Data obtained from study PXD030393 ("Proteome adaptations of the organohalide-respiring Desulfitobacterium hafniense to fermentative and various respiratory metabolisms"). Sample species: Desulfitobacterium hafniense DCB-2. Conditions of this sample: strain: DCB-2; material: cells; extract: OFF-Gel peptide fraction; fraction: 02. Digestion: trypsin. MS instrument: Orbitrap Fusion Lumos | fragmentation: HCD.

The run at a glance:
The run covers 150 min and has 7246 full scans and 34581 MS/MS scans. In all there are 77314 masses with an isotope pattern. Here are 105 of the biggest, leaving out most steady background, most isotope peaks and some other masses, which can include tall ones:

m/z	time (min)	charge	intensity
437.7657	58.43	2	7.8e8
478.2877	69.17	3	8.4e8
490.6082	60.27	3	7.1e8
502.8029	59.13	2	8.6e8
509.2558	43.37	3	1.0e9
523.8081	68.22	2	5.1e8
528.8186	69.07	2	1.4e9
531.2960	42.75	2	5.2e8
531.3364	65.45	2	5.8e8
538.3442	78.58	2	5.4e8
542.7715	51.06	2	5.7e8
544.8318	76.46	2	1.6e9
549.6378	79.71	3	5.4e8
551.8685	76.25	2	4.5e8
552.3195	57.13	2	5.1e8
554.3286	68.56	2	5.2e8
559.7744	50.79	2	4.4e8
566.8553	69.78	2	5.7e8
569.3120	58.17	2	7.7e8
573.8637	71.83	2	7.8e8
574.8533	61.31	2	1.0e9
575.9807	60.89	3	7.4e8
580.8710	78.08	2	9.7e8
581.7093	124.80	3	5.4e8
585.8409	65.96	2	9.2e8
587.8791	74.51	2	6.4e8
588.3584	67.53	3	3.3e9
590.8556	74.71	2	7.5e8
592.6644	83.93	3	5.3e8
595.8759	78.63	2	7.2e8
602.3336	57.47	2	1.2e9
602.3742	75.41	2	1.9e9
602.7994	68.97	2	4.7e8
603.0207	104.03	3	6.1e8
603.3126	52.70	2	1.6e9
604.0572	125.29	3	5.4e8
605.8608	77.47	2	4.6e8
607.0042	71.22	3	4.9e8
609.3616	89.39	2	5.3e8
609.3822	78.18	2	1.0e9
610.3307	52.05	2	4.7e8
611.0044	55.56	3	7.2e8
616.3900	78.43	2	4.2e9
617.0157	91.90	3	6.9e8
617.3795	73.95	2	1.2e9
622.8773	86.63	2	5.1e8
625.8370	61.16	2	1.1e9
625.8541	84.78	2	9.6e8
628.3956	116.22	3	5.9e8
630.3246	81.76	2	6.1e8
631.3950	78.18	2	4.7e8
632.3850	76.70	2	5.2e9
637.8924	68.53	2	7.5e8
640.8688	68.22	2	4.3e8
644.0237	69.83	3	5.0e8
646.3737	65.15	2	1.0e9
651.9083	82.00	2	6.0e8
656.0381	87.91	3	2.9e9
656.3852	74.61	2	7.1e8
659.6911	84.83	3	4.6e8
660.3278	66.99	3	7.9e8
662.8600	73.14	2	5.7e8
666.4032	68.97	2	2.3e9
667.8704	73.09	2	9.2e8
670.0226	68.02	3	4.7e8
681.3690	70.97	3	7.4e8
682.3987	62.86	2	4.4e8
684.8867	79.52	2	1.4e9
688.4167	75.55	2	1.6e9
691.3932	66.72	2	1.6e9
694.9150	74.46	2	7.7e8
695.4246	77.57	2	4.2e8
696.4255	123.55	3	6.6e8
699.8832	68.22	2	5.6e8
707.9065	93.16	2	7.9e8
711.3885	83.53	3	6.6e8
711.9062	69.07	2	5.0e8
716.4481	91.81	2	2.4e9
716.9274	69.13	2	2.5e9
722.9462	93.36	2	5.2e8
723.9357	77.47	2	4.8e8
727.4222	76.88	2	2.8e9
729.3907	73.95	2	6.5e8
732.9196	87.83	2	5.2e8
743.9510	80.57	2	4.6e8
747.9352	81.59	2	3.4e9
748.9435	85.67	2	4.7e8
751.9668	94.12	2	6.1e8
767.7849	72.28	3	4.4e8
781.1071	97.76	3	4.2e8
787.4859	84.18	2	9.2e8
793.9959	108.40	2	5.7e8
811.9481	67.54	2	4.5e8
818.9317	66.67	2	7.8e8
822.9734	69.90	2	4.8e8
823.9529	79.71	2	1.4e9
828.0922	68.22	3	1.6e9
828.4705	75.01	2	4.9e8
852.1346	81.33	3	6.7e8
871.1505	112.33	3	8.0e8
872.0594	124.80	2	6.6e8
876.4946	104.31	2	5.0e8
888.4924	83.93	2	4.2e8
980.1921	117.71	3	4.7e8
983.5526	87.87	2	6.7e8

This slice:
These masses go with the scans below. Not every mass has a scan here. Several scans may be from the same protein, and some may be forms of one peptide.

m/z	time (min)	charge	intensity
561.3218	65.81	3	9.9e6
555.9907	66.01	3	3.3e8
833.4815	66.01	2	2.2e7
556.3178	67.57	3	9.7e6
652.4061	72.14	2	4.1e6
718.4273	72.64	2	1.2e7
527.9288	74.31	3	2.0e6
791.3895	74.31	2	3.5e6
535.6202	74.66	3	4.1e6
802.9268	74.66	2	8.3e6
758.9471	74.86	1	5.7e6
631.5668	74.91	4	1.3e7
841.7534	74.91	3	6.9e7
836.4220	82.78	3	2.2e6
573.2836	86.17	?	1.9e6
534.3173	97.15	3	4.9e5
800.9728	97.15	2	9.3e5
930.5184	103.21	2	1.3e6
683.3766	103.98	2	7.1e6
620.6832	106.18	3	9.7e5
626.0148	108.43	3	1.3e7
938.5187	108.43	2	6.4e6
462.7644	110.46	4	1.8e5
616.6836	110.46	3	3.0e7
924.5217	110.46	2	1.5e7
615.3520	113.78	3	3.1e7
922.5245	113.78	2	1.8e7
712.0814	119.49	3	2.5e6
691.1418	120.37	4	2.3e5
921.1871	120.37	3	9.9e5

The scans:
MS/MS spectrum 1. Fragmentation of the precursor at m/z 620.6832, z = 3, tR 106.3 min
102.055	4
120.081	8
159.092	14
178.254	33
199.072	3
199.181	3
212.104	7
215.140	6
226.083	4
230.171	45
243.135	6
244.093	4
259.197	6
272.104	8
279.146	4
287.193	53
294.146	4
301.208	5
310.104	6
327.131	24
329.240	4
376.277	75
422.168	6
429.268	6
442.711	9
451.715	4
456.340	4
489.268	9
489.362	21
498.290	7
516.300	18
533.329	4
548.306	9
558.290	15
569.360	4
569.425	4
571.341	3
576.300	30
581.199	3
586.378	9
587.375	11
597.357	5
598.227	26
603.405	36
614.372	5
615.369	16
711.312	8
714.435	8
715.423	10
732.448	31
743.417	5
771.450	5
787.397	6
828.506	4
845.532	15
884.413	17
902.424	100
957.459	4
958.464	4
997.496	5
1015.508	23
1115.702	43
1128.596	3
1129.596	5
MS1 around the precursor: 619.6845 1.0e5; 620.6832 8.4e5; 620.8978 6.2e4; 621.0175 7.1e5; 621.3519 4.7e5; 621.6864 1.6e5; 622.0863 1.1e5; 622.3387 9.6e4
Potential peptides: {"(tmt)-GW(ox)SPNDLLENLK(tmt)": "fairly high, 90%"}
Protein: Electron-transferring-flavoprotein dehydrogenase (Dhaf_2774, B8FX79)
Peak identities:
102.06  E immonium
159.09  W immonium
212.10  int. PN
215.14  int. LE-CO
226.08  int. EN-H2O
230.17  cleaved tag
243.14  int. LE
244.09  int. EN
259.20  a1
287.19  b1
327.13  int. PND
376.28  y1
489.27  b2
489.36  y2
548.31  a3
558.29  b3-H2O
576.30  b3
586.38  y3-NH3
603.41  y3
714.44  y4-H2O
715.42  y4-NH3
732.45  y4
787.40  b5
828.51  y5-NH3
845.53  y5
884.41  b6-H2O
902.42  b6
997.50  b7-H2O
1015.51  b7
1128.60  b8

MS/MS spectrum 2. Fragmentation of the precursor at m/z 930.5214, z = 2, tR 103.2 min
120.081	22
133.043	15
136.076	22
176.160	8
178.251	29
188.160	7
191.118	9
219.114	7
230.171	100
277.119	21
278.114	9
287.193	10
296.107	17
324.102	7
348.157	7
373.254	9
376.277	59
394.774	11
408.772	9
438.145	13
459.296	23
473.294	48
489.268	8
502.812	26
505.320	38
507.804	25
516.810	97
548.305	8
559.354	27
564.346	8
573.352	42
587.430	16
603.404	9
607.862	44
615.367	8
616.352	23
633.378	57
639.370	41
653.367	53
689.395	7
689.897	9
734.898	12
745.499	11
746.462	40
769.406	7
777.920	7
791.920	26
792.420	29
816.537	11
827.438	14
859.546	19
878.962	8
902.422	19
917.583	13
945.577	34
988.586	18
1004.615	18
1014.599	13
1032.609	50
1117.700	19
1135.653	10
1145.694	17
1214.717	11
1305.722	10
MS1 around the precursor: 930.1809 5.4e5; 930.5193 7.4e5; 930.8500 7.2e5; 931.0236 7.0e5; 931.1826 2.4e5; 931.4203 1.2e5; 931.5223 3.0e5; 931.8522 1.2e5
Potential peptides: {"(tmt)-GW(ox)SPNDLLENLK(tmt)": "very low, 30%"}
Protein: Electron-transferring-flavoprotein dehydrogenase (Dhaf_2774, B8FX79), if the peptide is right
Peak identities:
230.17  cleaved tag
287.19  b1
376.28  y1
489.27  b2
548.31  a3
603.40  y3
902.42  b6

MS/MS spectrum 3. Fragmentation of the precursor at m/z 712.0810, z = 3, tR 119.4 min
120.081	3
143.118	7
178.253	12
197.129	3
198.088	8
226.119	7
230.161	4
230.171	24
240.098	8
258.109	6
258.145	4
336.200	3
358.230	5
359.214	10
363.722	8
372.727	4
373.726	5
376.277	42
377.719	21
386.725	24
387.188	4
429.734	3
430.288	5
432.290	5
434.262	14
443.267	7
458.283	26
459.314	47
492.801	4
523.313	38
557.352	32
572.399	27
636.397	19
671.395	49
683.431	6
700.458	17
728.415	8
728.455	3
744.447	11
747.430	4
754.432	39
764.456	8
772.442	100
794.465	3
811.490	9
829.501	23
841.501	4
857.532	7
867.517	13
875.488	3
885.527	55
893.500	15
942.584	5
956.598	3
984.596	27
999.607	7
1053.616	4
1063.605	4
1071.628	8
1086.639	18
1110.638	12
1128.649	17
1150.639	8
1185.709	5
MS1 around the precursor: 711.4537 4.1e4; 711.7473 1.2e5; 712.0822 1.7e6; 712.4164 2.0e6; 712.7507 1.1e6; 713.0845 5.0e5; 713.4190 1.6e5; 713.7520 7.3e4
Potential peptides: {"(tmt)-EVVNTLVSGIEQLM(ox)K(tmt)": "high, 99%"}
Protein: Dihydrolipoyl dehydrogenase (Dhaf_4074, B8FT67)
Peak identities:
230.17  cleaved tag
240.10  int. EQ-H2O
258.11  int. EQ
258.15  int. SGI
359.21  b1
376.28  y1
387.19  int. SGIE
430.29  a2
458.28  b2
459.31  y2-CH4SO
523.31  y2
557.35  b3
572.40  y3-CH4SO
636.40  y3
671.40  b4
700.46  y4-CH4SO
744.45  a5
747.43  y4-NH3
754.43  b5-H2O
764.46  y4
772.44  b5
829.50  y5-CH4SO
857.53  a6
867.52  b6-H2O
875.49  y5-H2O
885.53  b6
893.50  y5
942.58  y6-CH4SO
956.60  a7
984.60  b7
999.61  y7-CH4SO
1053.62  b8-H2O
1063.61  y7
1071.63  b8
1086.64  y8-CH4SO
1110.64  b9-H2O
1128.65  b9
1150.64  y8
1185.71  y9-CH4SO

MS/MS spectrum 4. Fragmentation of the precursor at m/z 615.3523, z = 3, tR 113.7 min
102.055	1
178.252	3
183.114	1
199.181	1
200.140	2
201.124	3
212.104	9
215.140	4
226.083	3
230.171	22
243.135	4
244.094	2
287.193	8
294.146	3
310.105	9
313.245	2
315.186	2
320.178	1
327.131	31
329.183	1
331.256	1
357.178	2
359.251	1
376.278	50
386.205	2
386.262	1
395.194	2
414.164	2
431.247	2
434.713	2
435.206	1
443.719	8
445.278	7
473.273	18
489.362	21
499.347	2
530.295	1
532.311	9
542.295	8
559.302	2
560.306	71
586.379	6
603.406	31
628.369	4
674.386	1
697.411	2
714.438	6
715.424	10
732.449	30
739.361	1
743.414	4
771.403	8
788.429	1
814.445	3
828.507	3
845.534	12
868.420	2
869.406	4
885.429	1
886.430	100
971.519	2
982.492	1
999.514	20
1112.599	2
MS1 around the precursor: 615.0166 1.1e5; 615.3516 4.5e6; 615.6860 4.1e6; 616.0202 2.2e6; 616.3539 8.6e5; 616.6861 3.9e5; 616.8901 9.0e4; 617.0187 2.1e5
Against scan 1, the neutral mass is about 15.99 Da lighter. Shared peaks include that scan's b1, y1, y2, y3, y4 and y5. Moved by the same mass: that scan's b2 to 473.27, b3 to 560.31, b5 to 771.40, b6 to 886.43, b7 to 999.51.
Potential peptides: {"(tmt)-GWSPNDLLENLK(tmt)": "high, 99%"}
Protein: Electron-transferring-flavoprotein dehydrogenase (Dhaf_2774, B8FX79)
Peak identities:
102.06  E immonium
212.10  int. PN
215.14  int. LE-CO
226.08  int. EN-H2O
230.17  cleaved tag
243.14  int. LE
244.09  int. EN
287.19  b1
327.13  int. PND
357.18  int. LEN
359.25  y1-NH3
376.28  y1
414.16  int. SPND
445.28  a2
473.27  b2
489.36  y2
532.31  a3
542.30  b3-H2O
560.31  b3
586.38  y3-NH3
603.41  y3
714.44  y4-H2O
715.42  y4-NH3
732.45  y4
771.40  b5
828.51  y5-NH3
845.53  y5
868.42  b6-H2O
869.41  b6-NH3
886.43  b6
971.52  a7
982.49  b7-NH3
999.51  b7
1112.60  b8

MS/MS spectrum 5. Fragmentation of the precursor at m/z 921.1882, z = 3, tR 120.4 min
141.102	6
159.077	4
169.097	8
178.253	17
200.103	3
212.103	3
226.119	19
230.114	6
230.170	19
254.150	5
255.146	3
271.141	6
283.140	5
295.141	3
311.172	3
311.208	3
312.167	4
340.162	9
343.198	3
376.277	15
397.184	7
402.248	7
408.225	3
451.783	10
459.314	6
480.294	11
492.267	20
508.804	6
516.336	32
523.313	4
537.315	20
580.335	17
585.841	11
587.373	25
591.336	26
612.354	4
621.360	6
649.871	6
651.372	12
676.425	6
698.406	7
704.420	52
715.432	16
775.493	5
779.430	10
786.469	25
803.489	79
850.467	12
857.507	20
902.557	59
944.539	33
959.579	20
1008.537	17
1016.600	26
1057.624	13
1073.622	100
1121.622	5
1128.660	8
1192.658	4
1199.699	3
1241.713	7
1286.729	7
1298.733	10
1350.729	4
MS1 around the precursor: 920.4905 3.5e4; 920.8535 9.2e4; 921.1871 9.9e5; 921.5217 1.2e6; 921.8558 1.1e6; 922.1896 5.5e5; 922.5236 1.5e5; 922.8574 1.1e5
Potential peptides: {"(tmt)-FDVIVVGGGPAGLSAAISAAQAGM(ox)K(tmt)": "high, 99%"}
Protein: Electron-transferring-flavoprotein dehydrogenase (Dhaf_2774, B8FX79)
Peak identities:
141.10  int. PA-CO
159.08  int. SA
169.10  int. PA
200.10  int. AQ
212.10  int. GGP
226.12  int. GPA
230.11  int. SAA
230.17  cleaved tag
271.14  int. AAQ
283.14  int. GGPA
343.20  int. LSAA
376.28  y1
459.31  y2-CH4SO
492.27  b2
516.34  y3-CH4SO
523.31  y2
580.34  y3
587.37  y4-CH4SO
591.34  b3
651.37  y4
676.43  a4
704.42  b4
715.43  y5-CH4SO
775.49  a5
779.43  y5
786.47  y6-CH4SO
803.49  b5
850.47  y6
857.51  y7-CH4SO
902.56  b6
944.54  y8-CH4SO
959.58  b7
1008.54  y8
1016.60  b8
1057.62  y9-CH4SO
1073.62  b9
1121.62  y9
1128.66  y10-CH4SO
1192.66  y10
1199.70  y11-CH4SO
1241.71  b11
1286.73  y12-CH4SO
1298.73  b12
1350.73  y12

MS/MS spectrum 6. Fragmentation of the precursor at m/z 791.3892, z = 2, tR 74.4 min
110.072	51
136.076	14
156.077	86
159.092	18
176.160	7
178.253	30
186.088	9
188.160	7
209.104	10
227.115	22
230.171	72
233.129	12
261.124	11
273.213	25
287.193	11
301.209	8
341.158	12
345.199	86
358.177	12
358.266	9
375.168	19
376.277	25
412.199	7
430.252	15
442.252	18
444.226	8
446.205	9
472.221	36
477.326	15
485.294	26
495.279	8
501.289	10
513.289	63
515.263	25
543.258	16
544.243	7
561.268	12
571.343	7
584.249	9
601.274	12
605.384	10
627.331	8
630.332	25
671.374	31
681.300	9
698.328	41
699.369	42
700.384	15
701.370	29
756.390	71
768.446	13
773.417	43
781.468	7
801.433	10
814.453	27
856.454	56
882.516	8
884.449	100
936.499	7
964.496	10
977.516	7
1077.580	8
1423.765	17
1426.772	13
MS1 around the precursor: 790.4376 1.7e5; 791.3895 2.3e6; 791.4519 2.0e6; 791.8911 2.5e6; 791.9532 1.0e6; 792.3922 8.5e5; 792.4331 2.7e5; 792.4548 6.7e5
Potential peptides: {"(tmt)-DPAWGQPPYNAH": "high, 99%"}
Protein: Electron-transferring-flavoprotein dehydrogenase (Dhaf_2774, B8FX79)
Peak identities:
110.07  H immonium
136.08  Y immonium
156.08  y1
159.09  W immonium
186.09  int. GQ
209.10  y2-H2O
227.12  y2
230.17  cleaved tag
233.13  int. PY-CO
261.12  int. PY
341.16  y3
345.20  b1
358.18  int. PPY
375.17  int. PYN
412.20  int. PAWG
442.25  b2
446.21  int. PYNA
472.22  int. PPYN
485.29  a3
495.28  b3-H2O
513.29  b3
543.26  int. PPYNA
584.25  y5-NH3
601.27  y5
671.37  a4
681.30  y6-NH3
698.33  y6
699.37  b4
756.39  b5
856.45  a6
884.45  b6

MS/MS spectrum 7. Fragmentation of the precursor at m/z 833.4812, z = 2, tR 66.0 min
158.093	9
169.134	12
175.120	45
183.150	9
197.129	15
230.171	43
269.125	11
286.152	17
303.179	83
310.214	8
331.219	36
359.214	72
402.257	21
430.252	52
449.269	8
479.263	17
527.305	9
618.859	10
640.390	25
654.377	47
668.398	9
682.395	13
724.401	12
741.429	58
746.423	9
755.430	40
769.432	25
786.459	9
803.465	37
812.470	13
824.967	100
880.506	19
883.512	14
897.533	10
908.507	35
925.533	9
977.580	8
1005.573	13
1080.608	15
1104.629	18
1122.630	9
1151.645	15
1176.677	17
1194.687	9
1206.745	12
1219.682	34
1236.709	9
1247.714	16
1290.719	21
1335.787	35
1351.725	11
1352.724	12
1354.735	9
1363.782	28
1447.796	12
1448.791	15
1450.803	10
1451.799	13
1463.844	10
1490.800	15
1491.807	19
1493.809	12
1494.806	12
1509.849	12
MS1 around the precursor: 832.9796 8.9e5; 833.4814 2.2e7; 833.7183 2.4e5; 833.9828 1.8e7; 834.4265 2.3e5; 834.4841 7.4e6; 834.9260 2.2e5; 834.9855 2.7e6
Potential peptides: {"(tmt)-EAPLERPVIEQR": "high, 99%"}
Protein: Electron-transferring-flavoprotein dehydrogenase (Dhaf_2774, B8FX79)
Peak identities:
158.09  y1-NH3
169.13  int. PV-CO
175.12  y1
197.13  int. PV
230.17  cleaved tag
286.15  y2-NH3
303.18  y2
310.21  int. PVI
331.22  a1
359.21  b1
402.26  a2
430.25  b2
449.27  y7++
527.31  b3
618.86  y10++
640.39  b4
654.38  y11++
682.40  b10++
724.40  y6-NH3
741.43  y6
746.42  b11++
769.43  b5
824.97  parent-NH3++
880.51  y7-NH3
897.53  y7
908.51  b6-NH3
925.53  b6
1104.63  b8-NH3
1122.63  y9-NH3
1219.68  y10-NH3
1236.71  y10
1290.72  y11-NH3
1335.79  a10
1363.78  b10

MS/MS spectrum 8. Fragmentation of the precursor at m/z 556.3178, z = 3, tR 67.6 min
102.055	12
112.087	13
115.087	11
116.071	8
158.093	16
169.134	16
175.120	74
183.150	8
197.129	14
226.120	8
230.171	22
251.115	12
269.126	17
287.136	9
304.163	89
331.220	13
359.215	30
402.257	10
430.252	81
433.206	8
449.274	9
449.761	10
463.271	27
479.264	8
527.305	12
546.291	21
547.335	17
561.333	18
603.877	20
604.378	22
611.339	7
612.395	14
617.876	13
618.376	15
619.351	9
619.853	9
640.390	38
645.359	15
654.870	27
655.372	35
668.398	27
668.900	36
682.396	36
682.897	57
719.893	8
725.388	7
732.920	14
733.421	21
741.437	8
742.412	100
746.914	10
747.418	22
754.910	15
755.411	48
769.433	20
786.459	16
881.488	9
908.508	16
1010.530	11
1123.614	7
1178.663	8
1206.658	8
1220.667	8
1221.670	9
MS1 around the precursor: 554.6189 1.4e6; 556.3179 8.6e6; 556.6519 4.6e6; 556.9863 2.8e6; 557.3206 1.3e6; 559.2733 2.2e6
Compared with scan 7, this peptide measures about 0.98 Da heavier. Recurring here: scan 7's b1, b2, b3, b4, b5, b10++ and y1. Shifted by that mass, divided by the ion's charge: that scan's b11++ to 746.91, y2 to 304.16, y6 to 742.41, y7++ to 449.76, y10++ to 619.35.
Potential peptides: {"(tmt)-EAPLERPVIEQ(deam)R": "high, 99%"}
Protein: Electron-transferring-flavoprotein dehydrogenase (Dhaf_2774, B8FX79)
Peak identities:
102.06  E immonium
112.09  R-NH3 immonium
158.09  y1-NH3
169.13  int. PV-CO
175.12  y1
197.13  int. PV
230.17  cleaved tag
287.14  y2-NH3
304.16  y2
331.22  a1
359.22  b1
402.26  a2
430.25  b2
433.21  y3
449.76  y7++
463.27  b6++
527.31  b3
546.29  y4
561.33  b8++
612.40  a4
617.88  b9++
618.38  b9++ iso1
619.35  y10++
619.85  y10++ iso1
640.39  b4
645.36  y5
654.87  y11++
655.37  y11++ iso1
682.40  b10++
682.90  b10++ iso1
725.39  y6-NH3
741.44  a5
742.41  y6
746.91  b11++
769.43  b5
881.49  y7-NH3
908.51  b6-NH3
1010.53  y8-NH3
1123.61  y9-NH3
1220.67  y10-NH3
1221.67  y10-NH3 iso1

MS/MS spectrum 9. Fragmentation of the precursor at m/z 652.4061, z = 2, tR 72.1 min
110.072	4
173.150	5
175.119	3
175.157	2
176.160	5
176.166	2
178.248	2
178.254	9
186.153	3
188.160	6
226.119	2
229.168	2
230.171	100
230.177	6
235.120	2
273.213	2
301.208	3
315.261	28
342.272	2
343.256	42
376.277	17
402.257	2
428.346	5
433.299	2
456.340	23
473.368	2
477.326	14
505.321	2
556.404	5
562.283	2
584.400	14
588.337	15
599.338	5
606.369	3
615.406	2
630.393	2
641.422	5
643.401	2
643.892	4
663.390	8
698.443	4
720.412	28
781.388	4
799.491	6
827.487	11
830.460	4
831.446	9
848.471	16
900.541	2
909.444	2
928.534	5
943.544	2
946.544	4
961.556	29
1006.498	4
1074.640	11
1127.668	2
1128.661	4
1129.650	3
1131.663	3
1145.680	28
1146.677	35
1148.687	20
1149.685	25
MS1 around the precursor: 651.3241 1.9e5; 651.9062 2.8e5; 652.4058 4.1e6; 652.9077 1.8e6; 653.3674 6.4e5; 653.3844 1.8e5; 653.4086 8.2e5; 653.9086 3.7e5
Potential peptides: {"(tmt)-LLQGGETK(tmt)": "high, 99%"}
Protein: Electron-transferring-flavoprotein dehydrogenase (Dhaf_2774, B8FX79)
Peak identities:
230.17  cleaved tag
315.26  a1
343.26  b1
376.28  y1
428.35  a2
456.34  b2
477.33  y2
556.40  a3
584.40  b3
606.37  y3
641.42  b4
643.40  parent-H2O++
643.89  parent-NH3++
663.39  y4
698.44  b5
720.41  y5
799.49  a6
827.49  b6
830.46  y6-H2O
831.45  y6-NH3
848.47  y6
900.54  a7
928.53  b7
943.54  y7-H2O
961.56  y7

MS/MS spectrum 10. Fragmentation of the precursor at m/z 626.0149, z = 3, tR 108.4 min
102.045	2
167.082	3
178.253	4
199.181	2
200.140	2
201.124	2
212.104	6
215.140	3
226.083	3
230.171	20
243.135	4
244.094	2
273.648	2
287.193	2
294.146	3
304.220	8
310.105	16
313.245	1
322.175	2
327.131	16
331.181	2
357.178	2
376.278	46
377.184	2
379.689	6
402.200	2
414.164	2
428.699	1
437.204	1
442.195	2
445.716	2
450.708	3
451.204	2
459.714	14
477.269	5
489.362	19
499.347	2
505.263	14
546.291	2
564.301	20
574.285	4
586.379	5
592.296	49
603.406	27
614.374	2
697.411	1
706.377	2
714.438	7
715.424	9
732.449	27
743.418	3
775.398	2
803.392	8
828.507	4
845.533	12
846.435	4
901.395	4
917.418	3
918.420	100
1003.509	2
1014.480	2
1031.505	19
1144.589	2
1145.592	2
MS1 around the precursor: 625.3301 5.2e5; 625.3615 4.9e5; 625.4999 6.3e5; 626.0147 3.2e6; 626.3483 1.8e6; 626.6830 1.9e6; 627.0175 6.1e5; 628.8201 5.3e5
Against scan 4, the neutral mass is about 31.99 Da heavier. Shared peaks include that scan's b1, y1, y2, y3, y4 and y5. Moved by the same mass: that scan's b2 to 505.26, b3 to 592.30, b5 to 803.39, b6 to 918.42, b7 to 1031.51.
Potential peptides: {"(tmt)-GW(diox)SPNDLLENLK(tmt)": "fairly high, 90%"}
Protein: Electron-transferring-flavoprotein dehydrogenase (Dhaf_2774, B8FX79)
Peak identities:
212.10  int. PN
215.14  int. LE-CO
226.08  int. EN-H2O
230.17  cleaved tag
243.14  int. LE
244.09  int. EN
287.19  b1
327.13  int. PND
357.18  int. LEN
376.28  y1
414.16  int. SPND
477.27  a2
489.36  y2
505.26  b2
564.30  a3
574.29  b3-H2O
586.38  y3-NH3
592.30  b3
603.41  y3
714.44  y4-H2O
715.42  y4-NH3
732.45  y4
775.40  a5
803.39  b5
828.51  y5-NH3
845.53  y5
901.40  b6-NH3
918.42  b6
1003.51  a7
1014.48  b7-NH3
1031.51  b7
1144.59  b8
1145.59  b8 iso1

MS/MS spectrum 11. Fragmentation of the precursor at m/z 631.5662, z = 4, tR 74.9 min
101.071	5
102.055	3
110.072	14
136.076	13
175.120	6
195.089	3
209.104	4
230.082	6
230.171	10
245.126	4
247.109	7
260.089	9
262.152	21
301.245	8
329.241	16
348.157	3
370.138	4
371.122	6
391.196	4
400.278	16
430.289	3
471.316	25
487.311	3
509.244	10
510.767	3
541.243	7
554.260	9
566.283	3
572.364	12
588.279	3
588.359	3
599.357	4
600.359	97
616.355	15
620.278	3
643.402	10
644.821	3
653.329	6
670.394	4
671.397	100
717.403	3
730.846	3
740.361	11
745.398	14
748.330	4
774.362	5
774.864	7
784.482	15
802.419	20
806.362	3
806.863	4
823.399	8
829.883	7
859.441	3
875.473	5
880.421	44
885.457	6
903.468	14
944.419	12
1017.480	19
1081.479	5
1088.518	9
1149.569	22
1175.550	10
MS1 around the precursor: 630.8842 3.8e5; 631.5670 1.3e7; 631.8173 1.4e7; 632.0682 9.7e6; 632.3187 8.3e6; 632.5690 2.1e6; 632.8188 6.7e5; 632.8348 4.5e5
Potential peptides: {"(tmt)-VAAEAIQSGDLSAHGM(ox)SVYESR": "high, 99%"}
Protein: Electron-transferring-flavoprotein dehydrogenase (Dhaf_2774, B8FX79)
Peak identities:
101.07  Q immonium
102.06  E immonium
110.07  H immonium
136.08  Y immonium
175.12  y1
195.09  int. HG
209.10  int. AH
230.17  cleaved tag
245.13  y2-NH3
260.09  int. SGD
262.15  y2
301.25  a1
329.24  b1
391.20  y3
400.28  b2
471.32  b3
509.24  y9-CH4SO++
541.24  y9++
554.26  y4
572.36  a4
588.28  y11-CH4SO++
600.36  b4
620.28  y11++
643.40  a5
653.33  y5
671.40  b5
740.36  y6
774.36  y15-CH4SO++
774.86  y15-CH4SO++ iso1
784.48  b6
806.36  y15++
806.86  y15++ iso1
823.40  y7-CH4SO
880.42  y8-CH4SO
944.42  y8
1017.48  y9-CH4SO
1081.48  y9
1088.52  y10-CH4SO
1175.55  y11-CH4SO

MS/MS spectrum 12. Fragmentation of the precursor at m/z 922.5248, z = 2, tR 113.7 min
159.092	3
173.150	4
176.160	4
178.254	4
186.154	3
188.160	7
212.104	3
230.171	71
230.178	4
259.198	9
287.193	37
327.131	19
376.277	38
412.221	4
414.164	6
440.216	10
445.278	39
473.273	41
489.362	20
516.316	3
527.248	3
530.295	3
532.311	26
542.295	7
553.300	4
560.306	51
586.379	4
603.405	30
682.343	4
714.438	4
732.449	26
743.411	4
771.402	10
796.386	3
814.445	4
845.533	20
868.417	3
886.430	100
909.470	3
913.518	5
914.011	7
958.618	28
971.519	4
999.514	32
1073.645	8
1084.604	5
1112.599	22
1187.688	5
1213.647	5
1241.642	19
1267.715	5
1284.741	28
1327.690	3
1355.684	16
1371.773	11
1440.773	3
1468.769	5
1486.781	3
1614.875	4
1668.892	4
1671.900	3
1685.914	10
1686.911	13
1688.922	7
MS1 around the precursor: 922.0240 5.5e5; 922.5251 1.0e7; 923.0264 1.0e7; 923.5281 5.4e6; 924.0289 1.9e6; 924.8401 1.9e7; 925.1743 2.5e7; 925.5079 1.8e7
The same neutral mass as scan 4, in a different charge state and at about the same time. Shared peaks include scan 4's b6, b7, b8, y1, y2, y3, y4 and y5.
Potential peptides: {"(tmt)-GWSPNDLLENLK(tmt)": "high, 99%"}
Protein: Electron-transferring-flavoprotein dehydrogenase (Dhaf_2774, B8FX79)
Peak identities:
159.09  W immonium
212.10  int. PN
230.17  cleaved tag
259.20  a1
287.19  b1
327.13  int. PND
376.28  y1
414.16  int. SPND
440.22  int. PNDL
445.28  a2
473.27  b2
489.36  y2
532.31  a3
542.30  b3-H2O
553.30  int. PNDLL
560.31  b3
586.38  y3-NH3
603.41  y3
682.34  int. PNDLLE
714.44  y4-H2O
732.45  y4
743.41  a5
771.40  b5
845.53  y5
868.42  b6-H2O
886.43  b6
913.52  parent-H2O++
914.01  parent-NH3++
958.62  y6
971.52  a7
999.51  b7
1073.65  y7
1084.60  a8
1112.60  b8
1187.69  y8
1213.65  a9
1241.64  b9
1267.72  y9-NH3
1284.74  y9
1327.69  a10
1355.68  b10
1371.77  y10
1440.77  a11
1468.77  b11

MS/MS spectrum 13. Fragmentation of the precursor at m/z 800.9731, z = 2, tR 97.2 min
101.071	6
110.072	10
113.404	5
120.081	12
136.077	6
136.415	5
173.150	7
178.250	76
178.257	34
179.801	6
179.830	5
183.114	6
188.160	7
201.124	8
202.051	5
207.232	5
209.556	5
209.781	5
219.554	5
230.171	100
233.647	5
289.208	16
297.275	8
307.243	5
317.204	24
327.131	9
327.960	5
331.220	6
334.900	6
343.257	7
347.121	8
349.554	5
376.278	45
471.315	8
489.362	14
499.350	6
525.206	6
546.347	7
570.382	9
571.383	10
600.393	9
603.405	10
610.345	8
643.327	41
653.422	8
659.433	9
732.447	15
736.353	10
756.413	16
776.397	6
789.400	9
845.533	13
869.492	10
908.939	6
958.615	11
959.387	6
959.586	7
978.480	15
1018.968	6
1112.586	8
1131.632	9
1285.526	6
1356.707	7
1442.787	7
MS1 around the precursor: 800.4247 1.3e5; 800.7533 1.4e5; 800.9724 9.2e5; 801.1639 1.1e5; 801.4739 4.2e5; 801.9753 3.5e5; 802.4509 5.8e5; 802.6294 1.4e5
Relative to scan 12, the neutral mass is about 243.10 Da lighter. The peaks in common include scan 12's y1, y2, y3, y4, y5 and y6. Shifted by that mass: that scan's b3 to 317.20 (b1 here), b6 to 643.33 (b4 here), b7 to 756.41 (b5 here), b8 to 869.49 (b6 here), b10 to 1112.59 (b8 here).
Potential peptides: {"(tmt)-SPNDLLENLK(tmt)": "high, 99%"}
Protein: Electron-transferring-flavoprotein dehydrogenase (Dhaf_2774, B8FX79)
Peak identities:
230.17  cleaved tag
289.21  a1
317.20  b1
327.13  int. PND
376.28  y1
489.36  y2
603.41  y3
643.33  b4
732.45  y4
756.41  b5
845.53  y5
869.49  b6
958.62  y6
1112.59  b8

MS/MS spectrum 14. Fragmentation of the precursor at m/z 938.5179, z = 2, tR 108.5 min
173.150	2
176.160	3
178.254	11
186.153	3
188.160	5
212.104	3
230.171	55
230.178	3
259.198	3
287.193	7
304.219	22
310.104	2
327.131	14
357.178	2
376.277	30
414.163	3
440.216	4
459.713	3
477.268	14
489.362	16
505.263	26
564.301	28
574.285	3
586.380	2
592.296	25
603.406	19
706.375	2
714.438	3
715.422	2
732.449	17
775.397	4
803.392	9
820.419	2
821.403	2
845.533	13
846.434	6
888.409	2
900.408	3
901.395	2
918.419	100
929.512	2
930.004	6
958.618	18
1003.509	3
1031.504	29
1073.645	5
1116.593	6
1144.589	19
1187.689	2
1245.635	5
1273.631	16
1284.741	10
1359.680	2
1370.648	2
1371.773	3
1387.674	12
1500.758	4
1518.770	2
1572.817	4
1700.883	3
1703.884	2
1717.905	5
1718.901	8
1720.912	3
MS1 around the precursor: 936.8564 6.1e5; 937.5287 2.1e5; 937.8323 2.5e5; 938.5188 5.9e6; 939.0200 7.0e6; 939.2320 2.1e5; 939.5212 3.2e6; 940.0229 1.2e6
The same neutral mass as scan 10, in a different charge state and at about the same time. Shared peaks include scan 10's b6, b7, b8, y1, y2, y3, y4 and y5.
Potential peptides: {"(tmt)-GW(diox)SPNDLLENLK(tmt)": "fairly high, 90%"}
Protein: Electron-transferring-flavoprotein dehydrogenase (Dhaf_2774, B8FX79)
Peak identities:
212.10  int. PN
230.17  cleaved tag
259.20  a1
287.19  b1
327.13  int. PND
357.18  int. LEN
376.28  y1
414.16  int. SPND
440.22  int. PNDL
477.27  a2
489.36  y2
505.26  b2
564.30  a3
574.29  b3-H2O
586.38  y3-NH3
592.30  b3
603.41  y3
714.44  y4-H2O
715.42  y4-NH3
732.45  y4
775.40  a5
803.39  b5
845.53  y5
900.41  b6-H2O
901.40  b6-NH3
918.42  b6
929.51  parent-H2O++
930.00  parent-NH3++
958.62  y6
1003.51  a7
1031.50  b7
1073.65  y7
1116.59  a8
1144.59  b8
1187.69  y8
1245.64  a9
1273.63  b9
1284.74  y9
1359.68  a10
1370.65  b10-NH3
1371.77  y10
1387.67  b10
1500.76  b11
1572.82  y11-NH3

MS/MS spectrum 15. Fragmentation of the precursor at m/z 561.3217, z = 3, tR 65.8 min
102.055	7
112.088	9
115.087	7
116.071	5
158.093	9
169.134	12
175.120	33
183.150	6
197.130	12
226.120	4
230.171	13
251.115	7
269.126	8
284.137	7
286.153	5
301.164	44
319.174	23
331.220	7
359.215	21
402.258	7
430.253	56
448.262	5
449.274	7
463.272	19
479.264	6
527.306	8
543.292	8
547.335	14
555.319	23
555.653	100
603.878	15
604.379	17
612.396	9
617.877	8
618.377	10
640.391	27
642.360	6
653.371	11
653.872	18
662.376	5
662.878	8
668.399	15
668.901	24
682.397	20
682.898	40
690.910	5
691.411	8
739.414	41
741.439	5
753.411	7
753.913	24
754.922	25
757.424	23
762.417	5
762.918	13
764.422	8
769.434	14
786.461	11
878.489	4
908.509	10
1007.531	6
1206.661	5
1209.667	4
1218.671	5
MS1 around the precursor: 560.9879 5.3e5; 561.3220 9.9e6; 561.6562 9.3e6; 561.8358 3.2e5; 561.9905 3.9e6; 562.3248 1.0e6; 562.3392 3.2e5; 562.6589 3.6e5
Potential peptides: none found

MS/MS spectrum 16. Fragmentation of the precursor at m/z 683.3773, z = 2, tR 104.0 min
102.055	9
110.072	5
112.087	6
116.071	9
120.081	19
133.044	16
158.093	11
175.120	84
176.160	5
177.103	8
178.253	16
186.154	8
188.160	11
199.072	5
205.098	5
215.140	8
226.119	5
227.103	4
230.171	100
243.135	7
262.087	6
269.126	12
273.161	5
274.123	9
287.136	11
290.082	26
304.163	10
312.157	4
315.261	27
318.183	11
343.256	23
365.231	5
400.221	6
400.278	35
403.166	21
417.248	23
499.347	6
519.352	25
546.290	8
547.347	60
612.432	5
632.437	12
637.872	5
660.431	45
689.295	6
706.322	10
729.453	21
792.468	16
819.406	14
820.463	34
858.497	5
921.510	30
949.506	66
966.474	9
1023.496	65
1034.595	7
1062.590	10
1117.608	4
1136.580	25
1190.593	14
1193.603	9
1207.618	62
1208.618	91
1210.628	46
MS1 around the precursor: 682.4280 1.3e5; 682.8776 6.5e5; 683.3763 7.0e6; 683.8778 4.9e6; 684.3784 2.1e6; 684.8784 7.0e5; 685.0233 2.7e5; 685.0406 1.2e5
Potential peptides: {"(tmt)-LGFLC(cam)EIER": "high, 99%"}
Protein: NAD kinase (nadK, B8FQ43)
Peak identities:
102.06  E immonium
112.09  R-NH3 immonium
120.08  F immonium
133.04  C(cam) immonium
158.09  y1-NH3
175.12  y1
177.10  int. GF-CO
205.10  int. GF
215.14  int. EI-CO
230.17  cleaved tag
243.14  int. EI
262.09  int. C(cam)E-CO
274.12  int. LC(cam)
287.14  y2-NH3
290.08  int. C(cam)E
304.16  y2
315.26  a1
318.18  int. GFL
343.26  b1
400.22  y3-NH3
400.28  b2
403.17  int. LC(cam)E
417.25  y3
519.35  a3
546.29  y4
547.35  b3
632.44  a4
660.43  b4
689.30  y5-NH3
706.32  y5
792.47  a5
819.41  y6
820.46  b5
921.51  a6
949.51  b6
966.47  y7
1023.50  y8
1034.60  a7
1062.59  b7

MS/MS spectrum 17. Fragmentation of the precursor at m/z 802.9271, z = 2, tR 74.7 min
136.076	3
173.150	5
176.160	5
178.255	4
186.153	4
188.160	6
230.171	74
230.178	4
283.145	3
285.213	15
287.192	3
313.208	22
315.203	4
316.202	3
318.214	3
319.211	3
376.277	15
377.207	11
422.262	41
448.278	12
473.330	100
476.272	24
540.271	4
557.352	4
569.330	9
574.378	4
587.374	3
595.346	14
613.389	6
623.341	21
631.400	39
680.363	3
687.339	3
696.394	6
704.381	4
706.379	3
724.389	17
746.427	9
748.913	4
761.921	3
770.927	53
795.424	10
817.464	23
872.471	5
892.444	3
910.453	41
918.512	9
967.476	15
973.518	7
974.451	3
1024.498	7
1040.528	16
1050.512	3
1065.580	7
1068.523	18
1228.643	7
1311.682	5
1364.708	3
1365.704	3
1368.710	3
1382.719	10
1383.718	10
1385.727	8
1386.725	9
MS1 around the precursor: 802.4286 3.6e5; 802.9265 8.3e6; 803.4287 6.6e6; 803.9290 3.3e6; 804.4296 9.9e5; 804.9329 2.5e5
Potential peptides: {"(tmt)-M(ox)YFTADGTPK(tmt)": "high, 99%"}
Protein: Electron-transferring-flavoprotein dehydrogenase (Dhaf_2774, B8FX79)
Peak identities:
136.08  Y immonium
230.17  cleaved tag
376.28  y1
377.21  b1
473.33  y2
476.27  b2-CH4SO
540.27  b2
557.35  y3-NH3
574.38  y3
613.39  y4-H2O
623.34  b3-CH4SO
631.40  y4
687.34  b3
724.39  b4-CH4SO
746.43  y5
770.93  parent-CH4SO++
795.42  b5-CH4SO
817.46  y6
910.45  b6-CH4SO
918.51  y7
967.48  b7-CH4SO
974.45  b6
1065.58  y8
1068.52  b8-CH4SO
1228.64  y9

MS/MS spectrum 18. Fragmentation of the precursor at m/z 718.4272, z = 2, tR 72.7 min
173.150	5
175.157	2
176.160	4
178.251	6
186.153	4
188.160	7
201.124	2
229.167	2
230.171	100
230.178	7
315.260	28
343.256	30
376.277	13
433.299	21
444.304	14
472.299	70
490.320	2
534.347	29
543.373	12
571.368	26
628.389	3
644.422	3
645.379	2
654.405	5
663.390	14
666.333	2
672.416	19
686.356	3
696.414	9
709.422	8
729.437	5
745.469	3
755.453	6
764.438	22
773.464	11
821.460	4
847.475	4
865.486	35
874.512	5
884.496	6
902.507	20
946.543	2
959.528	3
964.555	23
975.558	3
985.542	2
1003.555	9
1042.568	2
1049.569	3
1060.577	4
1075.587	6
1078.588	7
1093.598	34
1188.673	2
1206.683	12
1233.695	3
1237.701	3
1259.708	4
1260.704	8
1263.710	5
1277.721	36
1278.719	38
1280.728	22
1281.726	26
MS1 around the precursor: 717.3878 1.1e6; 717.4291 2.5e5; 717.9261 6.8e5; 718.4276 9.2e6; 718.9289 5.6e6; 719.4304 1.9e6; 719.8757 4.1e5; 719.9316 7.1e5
Potential peptides: {"(tmt)-IEVTTETGK(tmt)": "high, 99%"}
Protein: Dihydrolipoyl dehydrogenase (Dhaf_4074, B8FT67)
Peak identities:
201.12  int. VT
230.17  cleaved tag
315.26  a1
343.26  b1
376.28  y1
433.30  y2
444.30  a2
472.30  b2
534.35  y3
543.37  a3
571.37  b3
644.42  a4
645.38  y4-H2O
654.41  b4-H2O
663.39  y4
672.42  b4
709.42  parent-H2O++
745.47  a5
755.45  b5-H2O
764.44  y5
773.46  b5
847.48  y6-H2O
865.49  y6
874.51  a6
884.50  b6-H2O
902.51  b6
946.54  y7-H2O
964.56  y7
975.56  a7
985.54  b7-H2O
1003.56  b7
1042.57  b8-H2O
1060.58  b8
1075.59  y8-H2O
1093.60  y8

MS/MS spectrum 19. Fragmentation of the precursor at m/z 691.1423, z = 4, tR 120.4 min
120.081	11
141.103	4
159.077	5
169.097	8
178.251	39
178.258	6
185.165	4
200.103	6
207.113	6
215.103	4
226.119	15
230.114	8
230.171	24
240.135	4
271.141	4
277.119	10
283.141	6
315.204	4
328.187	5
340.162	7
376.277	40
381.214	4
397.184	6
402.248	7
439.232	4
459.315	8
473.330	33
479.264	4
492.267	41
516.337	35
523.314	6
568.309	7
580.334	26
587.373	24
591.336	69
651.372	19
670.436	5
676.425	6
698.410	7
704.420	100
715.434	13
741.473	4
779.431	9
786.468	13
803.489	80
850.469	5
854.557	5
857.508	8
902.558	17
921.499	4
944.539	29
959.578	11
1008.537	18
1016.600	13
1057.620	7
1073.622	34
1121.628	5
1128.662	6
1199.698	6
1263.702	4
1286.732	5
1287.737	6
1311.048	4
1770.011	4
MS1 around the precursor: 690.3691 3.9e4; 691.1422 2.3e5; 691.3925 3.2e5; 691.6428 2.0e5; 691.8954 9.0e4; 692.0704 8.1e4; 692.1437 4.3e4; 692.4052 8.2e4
Same neutral mass as scan 5, at another charge and at about the same time. Recurring here: scan 5's y1, y2, y3, y4, y5, y6, y8 and y9.
Potential peptides: {"(tmt)-FDVIVVGGGPAGLSAAISAAQAGM(ox)K(tmt)": "high, 99%"}
Protein: Electron-transferring-flavoprotein dehydrogenase (Dhaf_2774, B8FX79)
Peak identities:
120.08  F immonium
141.10  int. PA-CO
159.08  int. SA
169.10  int. PA
200.10  int. AQ
215.10  int. DV
226.12  int. GPA
230.11  int. SAA
230.17  cleaved tag
271.14  int. AAQ
283.14  int. GGPA
328.19  int. DVI
376.28  y1
459.32  y2-CH4SO
492.27  b2
516.34  y3-CH4SO
523.31  y2
580.33  y3
587.37  y4-CH4SO
591.34  b3
651.37  y4
676.43  a4
704.42  b4
715.43  y5-CH4SO
779.43  y5
786.47  y6-CH4SO
803.49  b5
850.47  y6
857.51  y7-CH4SO
902.56  b6
921.50  y7
944.54  y8-CH4SO
959.58  b7
1008.54  y8
1016.60  b8
1057.62  y9-CH4SO
1073.62  b9
1121.63  y9
1128.66  y10-CH4SO
1199.70  y11-CH4SO
1263.70  y11
1286.73  y12-CH4SO
1287.74  y12-CH4SO iso1

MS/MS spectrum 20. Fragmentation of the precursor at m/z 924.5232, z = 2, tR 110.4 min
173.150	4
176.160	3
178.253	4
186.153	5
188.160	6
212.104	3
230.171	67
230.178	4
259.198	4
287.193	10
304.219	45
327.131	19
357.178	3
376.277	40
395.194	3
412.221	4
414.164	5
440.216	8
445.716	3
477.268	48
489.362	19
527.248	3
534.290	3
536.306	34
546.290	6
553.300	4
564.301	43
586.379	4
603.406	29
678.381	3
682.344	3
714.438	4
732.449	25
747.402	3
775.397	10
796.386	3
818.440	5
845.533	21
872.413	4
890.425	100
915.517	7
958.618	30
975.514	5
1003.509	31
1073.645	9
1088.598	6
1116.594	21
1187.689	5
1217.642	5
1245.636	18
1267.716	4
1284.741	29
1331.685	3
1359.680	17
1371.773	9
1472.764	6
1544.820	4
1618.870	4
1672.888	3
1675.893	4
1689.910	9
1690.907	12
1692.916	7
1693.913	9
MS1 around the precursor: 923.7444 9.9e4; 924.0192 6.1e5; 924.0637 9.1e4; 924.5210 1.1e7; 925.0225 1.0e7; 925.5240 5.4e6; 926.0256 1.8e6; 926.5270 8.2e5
Relative to scan 4, the neutral mass is about 4.00 Da heavier. Shared peaks include that scan's b1, y1, y2, y3, y4 and y5. Shifted by that mass: scan 4's b2 to 477.27, b3 to 564.30, b5 to 775.40, b6 to 890.43, b7 to 1003.51.
Potential peptides: {"(tmt)-GW(kyn)SPNDLLENLK(tmt)": "fairly high, 90%"}
Protein: Electron-transferring-flavoprotein dehydrogenase (Dhaf_2774, B8FX79)
Peak identities:
212.10  int. PN
230.17  cleaved tag
259.20  a1
287.19  b1
327.13  int. PND
357.18  int. LEN
376.28  y1
414.16  int. SPND
440.22  int. PNDL
477.27  b2
489.36  y2
536.31  a3
546.29  b3-H2O
553.30  int. PNDLL
564.30  b3
586.38  y3-NH3
603.41  y3
682.34  int. PNDLLE
714.44  y4-H2O
732.45  y4
747.40  a5
775.40  b5
845.53  y5
872.41  b6-H2O
890.43  b6
915.52  parent-H2O++
958.62  y6
975.51  a7
1003.51  b7
1073.65  y7
1088.60  a8
1116.59  b8
1187.69  y8
1217.64  a9
1245.64  b9
1267.72  y9-NH3
1284.74  y9
1331.69  a10
1359.68  b10
1371.77  y10
1472.76  b11
1544.82  y11-NH3

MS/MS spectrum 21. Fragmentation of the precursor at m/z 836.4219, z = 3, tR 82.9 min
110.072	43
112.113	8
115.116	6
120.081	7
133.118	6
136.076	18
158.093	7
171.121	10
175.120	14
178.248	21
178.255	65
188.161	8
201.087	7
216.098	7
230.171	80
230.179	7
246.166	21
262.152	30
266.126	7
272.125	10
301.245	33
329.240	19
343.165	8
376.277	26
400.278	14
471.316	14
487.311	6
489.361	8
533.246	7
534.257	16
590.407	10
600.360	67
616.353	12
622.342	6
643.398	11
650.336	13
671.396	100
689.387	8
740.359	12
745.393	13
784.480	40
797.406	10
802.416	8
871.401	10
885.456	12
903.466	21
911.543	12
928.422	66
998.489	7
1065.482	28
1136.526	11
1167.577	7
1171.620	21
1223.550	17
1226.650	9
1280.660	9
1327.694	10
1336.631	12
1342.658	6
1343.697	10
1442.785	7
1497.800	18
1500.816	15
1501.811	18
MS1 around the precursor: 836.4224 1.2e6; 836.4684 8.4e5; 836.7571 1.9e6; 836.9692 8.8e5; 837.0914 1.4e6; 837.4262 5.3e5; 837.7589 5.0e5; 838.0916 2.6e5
Against scan 11, this peptide measures about 15.99 Da lighter. Shared peaks include that scan's b2, b3, b4, b5, b6, y1, y2 and y6. Moved by the same mass, divided by the ion's charge: that scan's y8 to 928.42, y9 to 1065.48, y9++ to 533.25.
Potential peptides: {"(tmt)-VAAEAIQSGDLSAHGMSVYESR": "high, 99%"}
Protein: Electron-transferring-flavoprotein dehydrogenase (Dhaf_2774, B8FX79)
Peak identities:
110.07  H immonium
136.08  Y immonium
158.09  y1-NH3
175.12  y1
201.09  int. AE
216.10  int. QS
230.17  cleaved tag
262.15  y2
266.13  int. AHG
272.13  int. AAE
301.25  a1
329.24  b1
343.17  int. AAEA
400.28  b2
471.32  b3
533.25  y9++
600.36  b4
643.40  a5
671.40  b5
740.36  y6
784.48  b6
871.40  y7
928.42  y8
1065.48  y9
1136.53  y10
1171.62  b10
1223.55  y11
1336.63  y12
1442.79  b13

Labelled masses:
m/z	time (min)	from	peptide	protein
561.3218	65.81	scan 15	no label	-
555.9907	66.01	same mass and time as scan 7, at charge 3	(tmt)-EAPLERPVIEQR	Electron-transferring-flavoprotein dehydrogenase (B8FX79)
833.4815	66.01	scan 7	(tmt)-EAPLERPVIEQR	Electron-transferring-flavoprotein dehydrogenase (B8FX79)
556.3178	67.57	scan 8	(tmt)-EAPLERPVIEQ(deam)R	Electron-transferring-flavoprotein dehydrogenase (B8FX79)
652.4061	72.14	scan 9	(tmt)-LLQGGETK(tmt)	Electron-transferring-flavoprotein dehydrogenase (B8FX79)
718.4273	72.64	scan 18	(tmt)-IEVTTETGK(tmt)	Dihydrolipoyl dehydrogenase (B8FT67)
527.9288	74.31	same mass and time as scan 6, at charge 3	(tmt)-DPAWGQPPYNAH	Electron-transferring-flavoprotein dehydrogenase (B8FX79)
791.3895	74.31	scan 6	(tmt)-DPAWGQPPYNAH	Electron-transferring-flavoprotein dehydrogenase (B8FX79)
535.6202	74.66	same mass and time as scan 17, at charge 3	(tmt)-M(ox)YFTADGTPK(tmt)	Electron-transferring-flavoprotein dehydrogenase (B8FX79)
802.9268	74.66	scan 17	(tmt)-M(ox)YFTADGTPK(tmt)	Electron-transferring-flavoprotein dehydrogenase (B8FX79)
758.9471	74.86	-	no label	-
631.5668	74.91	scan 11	(tmt)-VAAEAIQSGDLSAHGM(ox)SVYESR	Electron-transferring-flavoprotein dehydrogenase (B8FX79)
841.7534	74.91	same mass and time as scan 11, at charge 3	(tmt)-VAAEAIQSGDLSAHGM(ox)SVYESR	Electron-transferring-flavoprotein dehydrogenase (B8FX79)
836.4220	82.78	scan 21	(tmt)-VAAEAIQSGDLSAHGMSVYESR	Electron-transferring-flavoprotein dehydrogenase (B8FX79)
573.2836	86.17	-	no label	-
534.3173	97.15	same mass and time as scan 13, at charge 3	(tmt)-SPNDLLENLK(tmt)	Electron-transferring-flavoprotein dehydrogenase (B8FX79)
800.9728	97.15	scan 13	(tmt)-SPNDLLENLK(tmt)	Electron-transferring-flavoprotein dehydrogenase (B8FX79)
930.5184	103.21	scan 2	(tmt)-GW(ox)SPNDLLENLK(tmt) (only a guess)	Electron-transferring-flavoprotein dehydrogenase (B8FX79), if the peptide is right
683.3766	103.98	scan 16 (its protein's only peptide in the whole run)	(tmt)-LGFLC(cam)EIER	nadK (rests on one peptide)
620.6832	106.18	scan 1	(tmt)-GW(ox)SPNDLLENLK(tmt)	Electron-transferring-flavoprotein dehydrogenase (B8FX79)
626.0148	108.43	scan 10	(tmt)-GW(diox)SPNDLLENLK(tmt)	Electron-transferring-flavoprotein dehydrogenase (B8FX79)
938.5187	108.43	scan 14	(tmt)-GW(diox)SPNDLLENLK(tmt)	Electron-transferring-flavoprotein dehydrogenase (B8FX79)
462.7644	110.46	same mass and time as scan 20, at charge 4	(tmt)-GW(kyn)SPNDLLENLK(tmt)	Electron-transferring-flavoprotein dehydrogenase (B8FX79)
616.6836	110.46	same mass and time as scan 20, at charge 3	(tmt)-GW(kyn)SPNDLLENLK(tmt)	Electron-transferring-flavoprotein dehydrogenase (B8FX79)
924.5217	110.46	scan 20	(tmt)-GW(kyn)SPNDLLENLK(tmt)	Electron-transferring-flavoprotein dehydrogenase (B8FX79)
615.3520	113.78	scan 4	(tmt)-GWSPNDLLENLK(tmt)	Electron-transferring-flavoprotein dehydrogenase (B8FX79)
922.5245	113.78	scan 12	(tmt)-GWSPNDLLENLK(tmt)	Electron-transferring-flavoprotein dehydrogenase (B8FX79)
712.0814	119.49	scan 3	(tmt)-EVVNTLVSGIEQLM(ox)K(tmt)	Dihydrolipoyl dehydrogenase (B8FT67)
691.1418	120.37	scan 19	(tmt)-FDVIVVGGGPAGLSAAISAAQAGM(ox)K(tmt)	Electron-transferring-flavoprotein dehydrogenase (B8FX79)
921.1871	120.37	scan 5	(tmt)-FDVIVVGGGPAGLSAAISAAQAGM(ox)K(tmt)	Electron-transferring-flavoprotein dehydrogenase (B8FX79)

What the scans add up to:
- Scans 1, 4, 5, 6, 7, 8, 9, 10, 11, 12, 13, 14, 17, 19, 20 and 21: 8 peptides of Electron-transferring-flavoprotein dehydrogenase (Dhaf_2774, B8FX79). These scans cover residues 4-28, 63-74, 90-101, 248-259, 267-274, 328-349 and 389-398 of its 430 residues. Scan 2 may belong here too.
- Scans 3 and 18: 2 peptides of Dihydrolipoyl dehydrogenase (Dhaf_4074, B8FT67). These scans cover residues 88-102 and 121-129 of its 461 residues.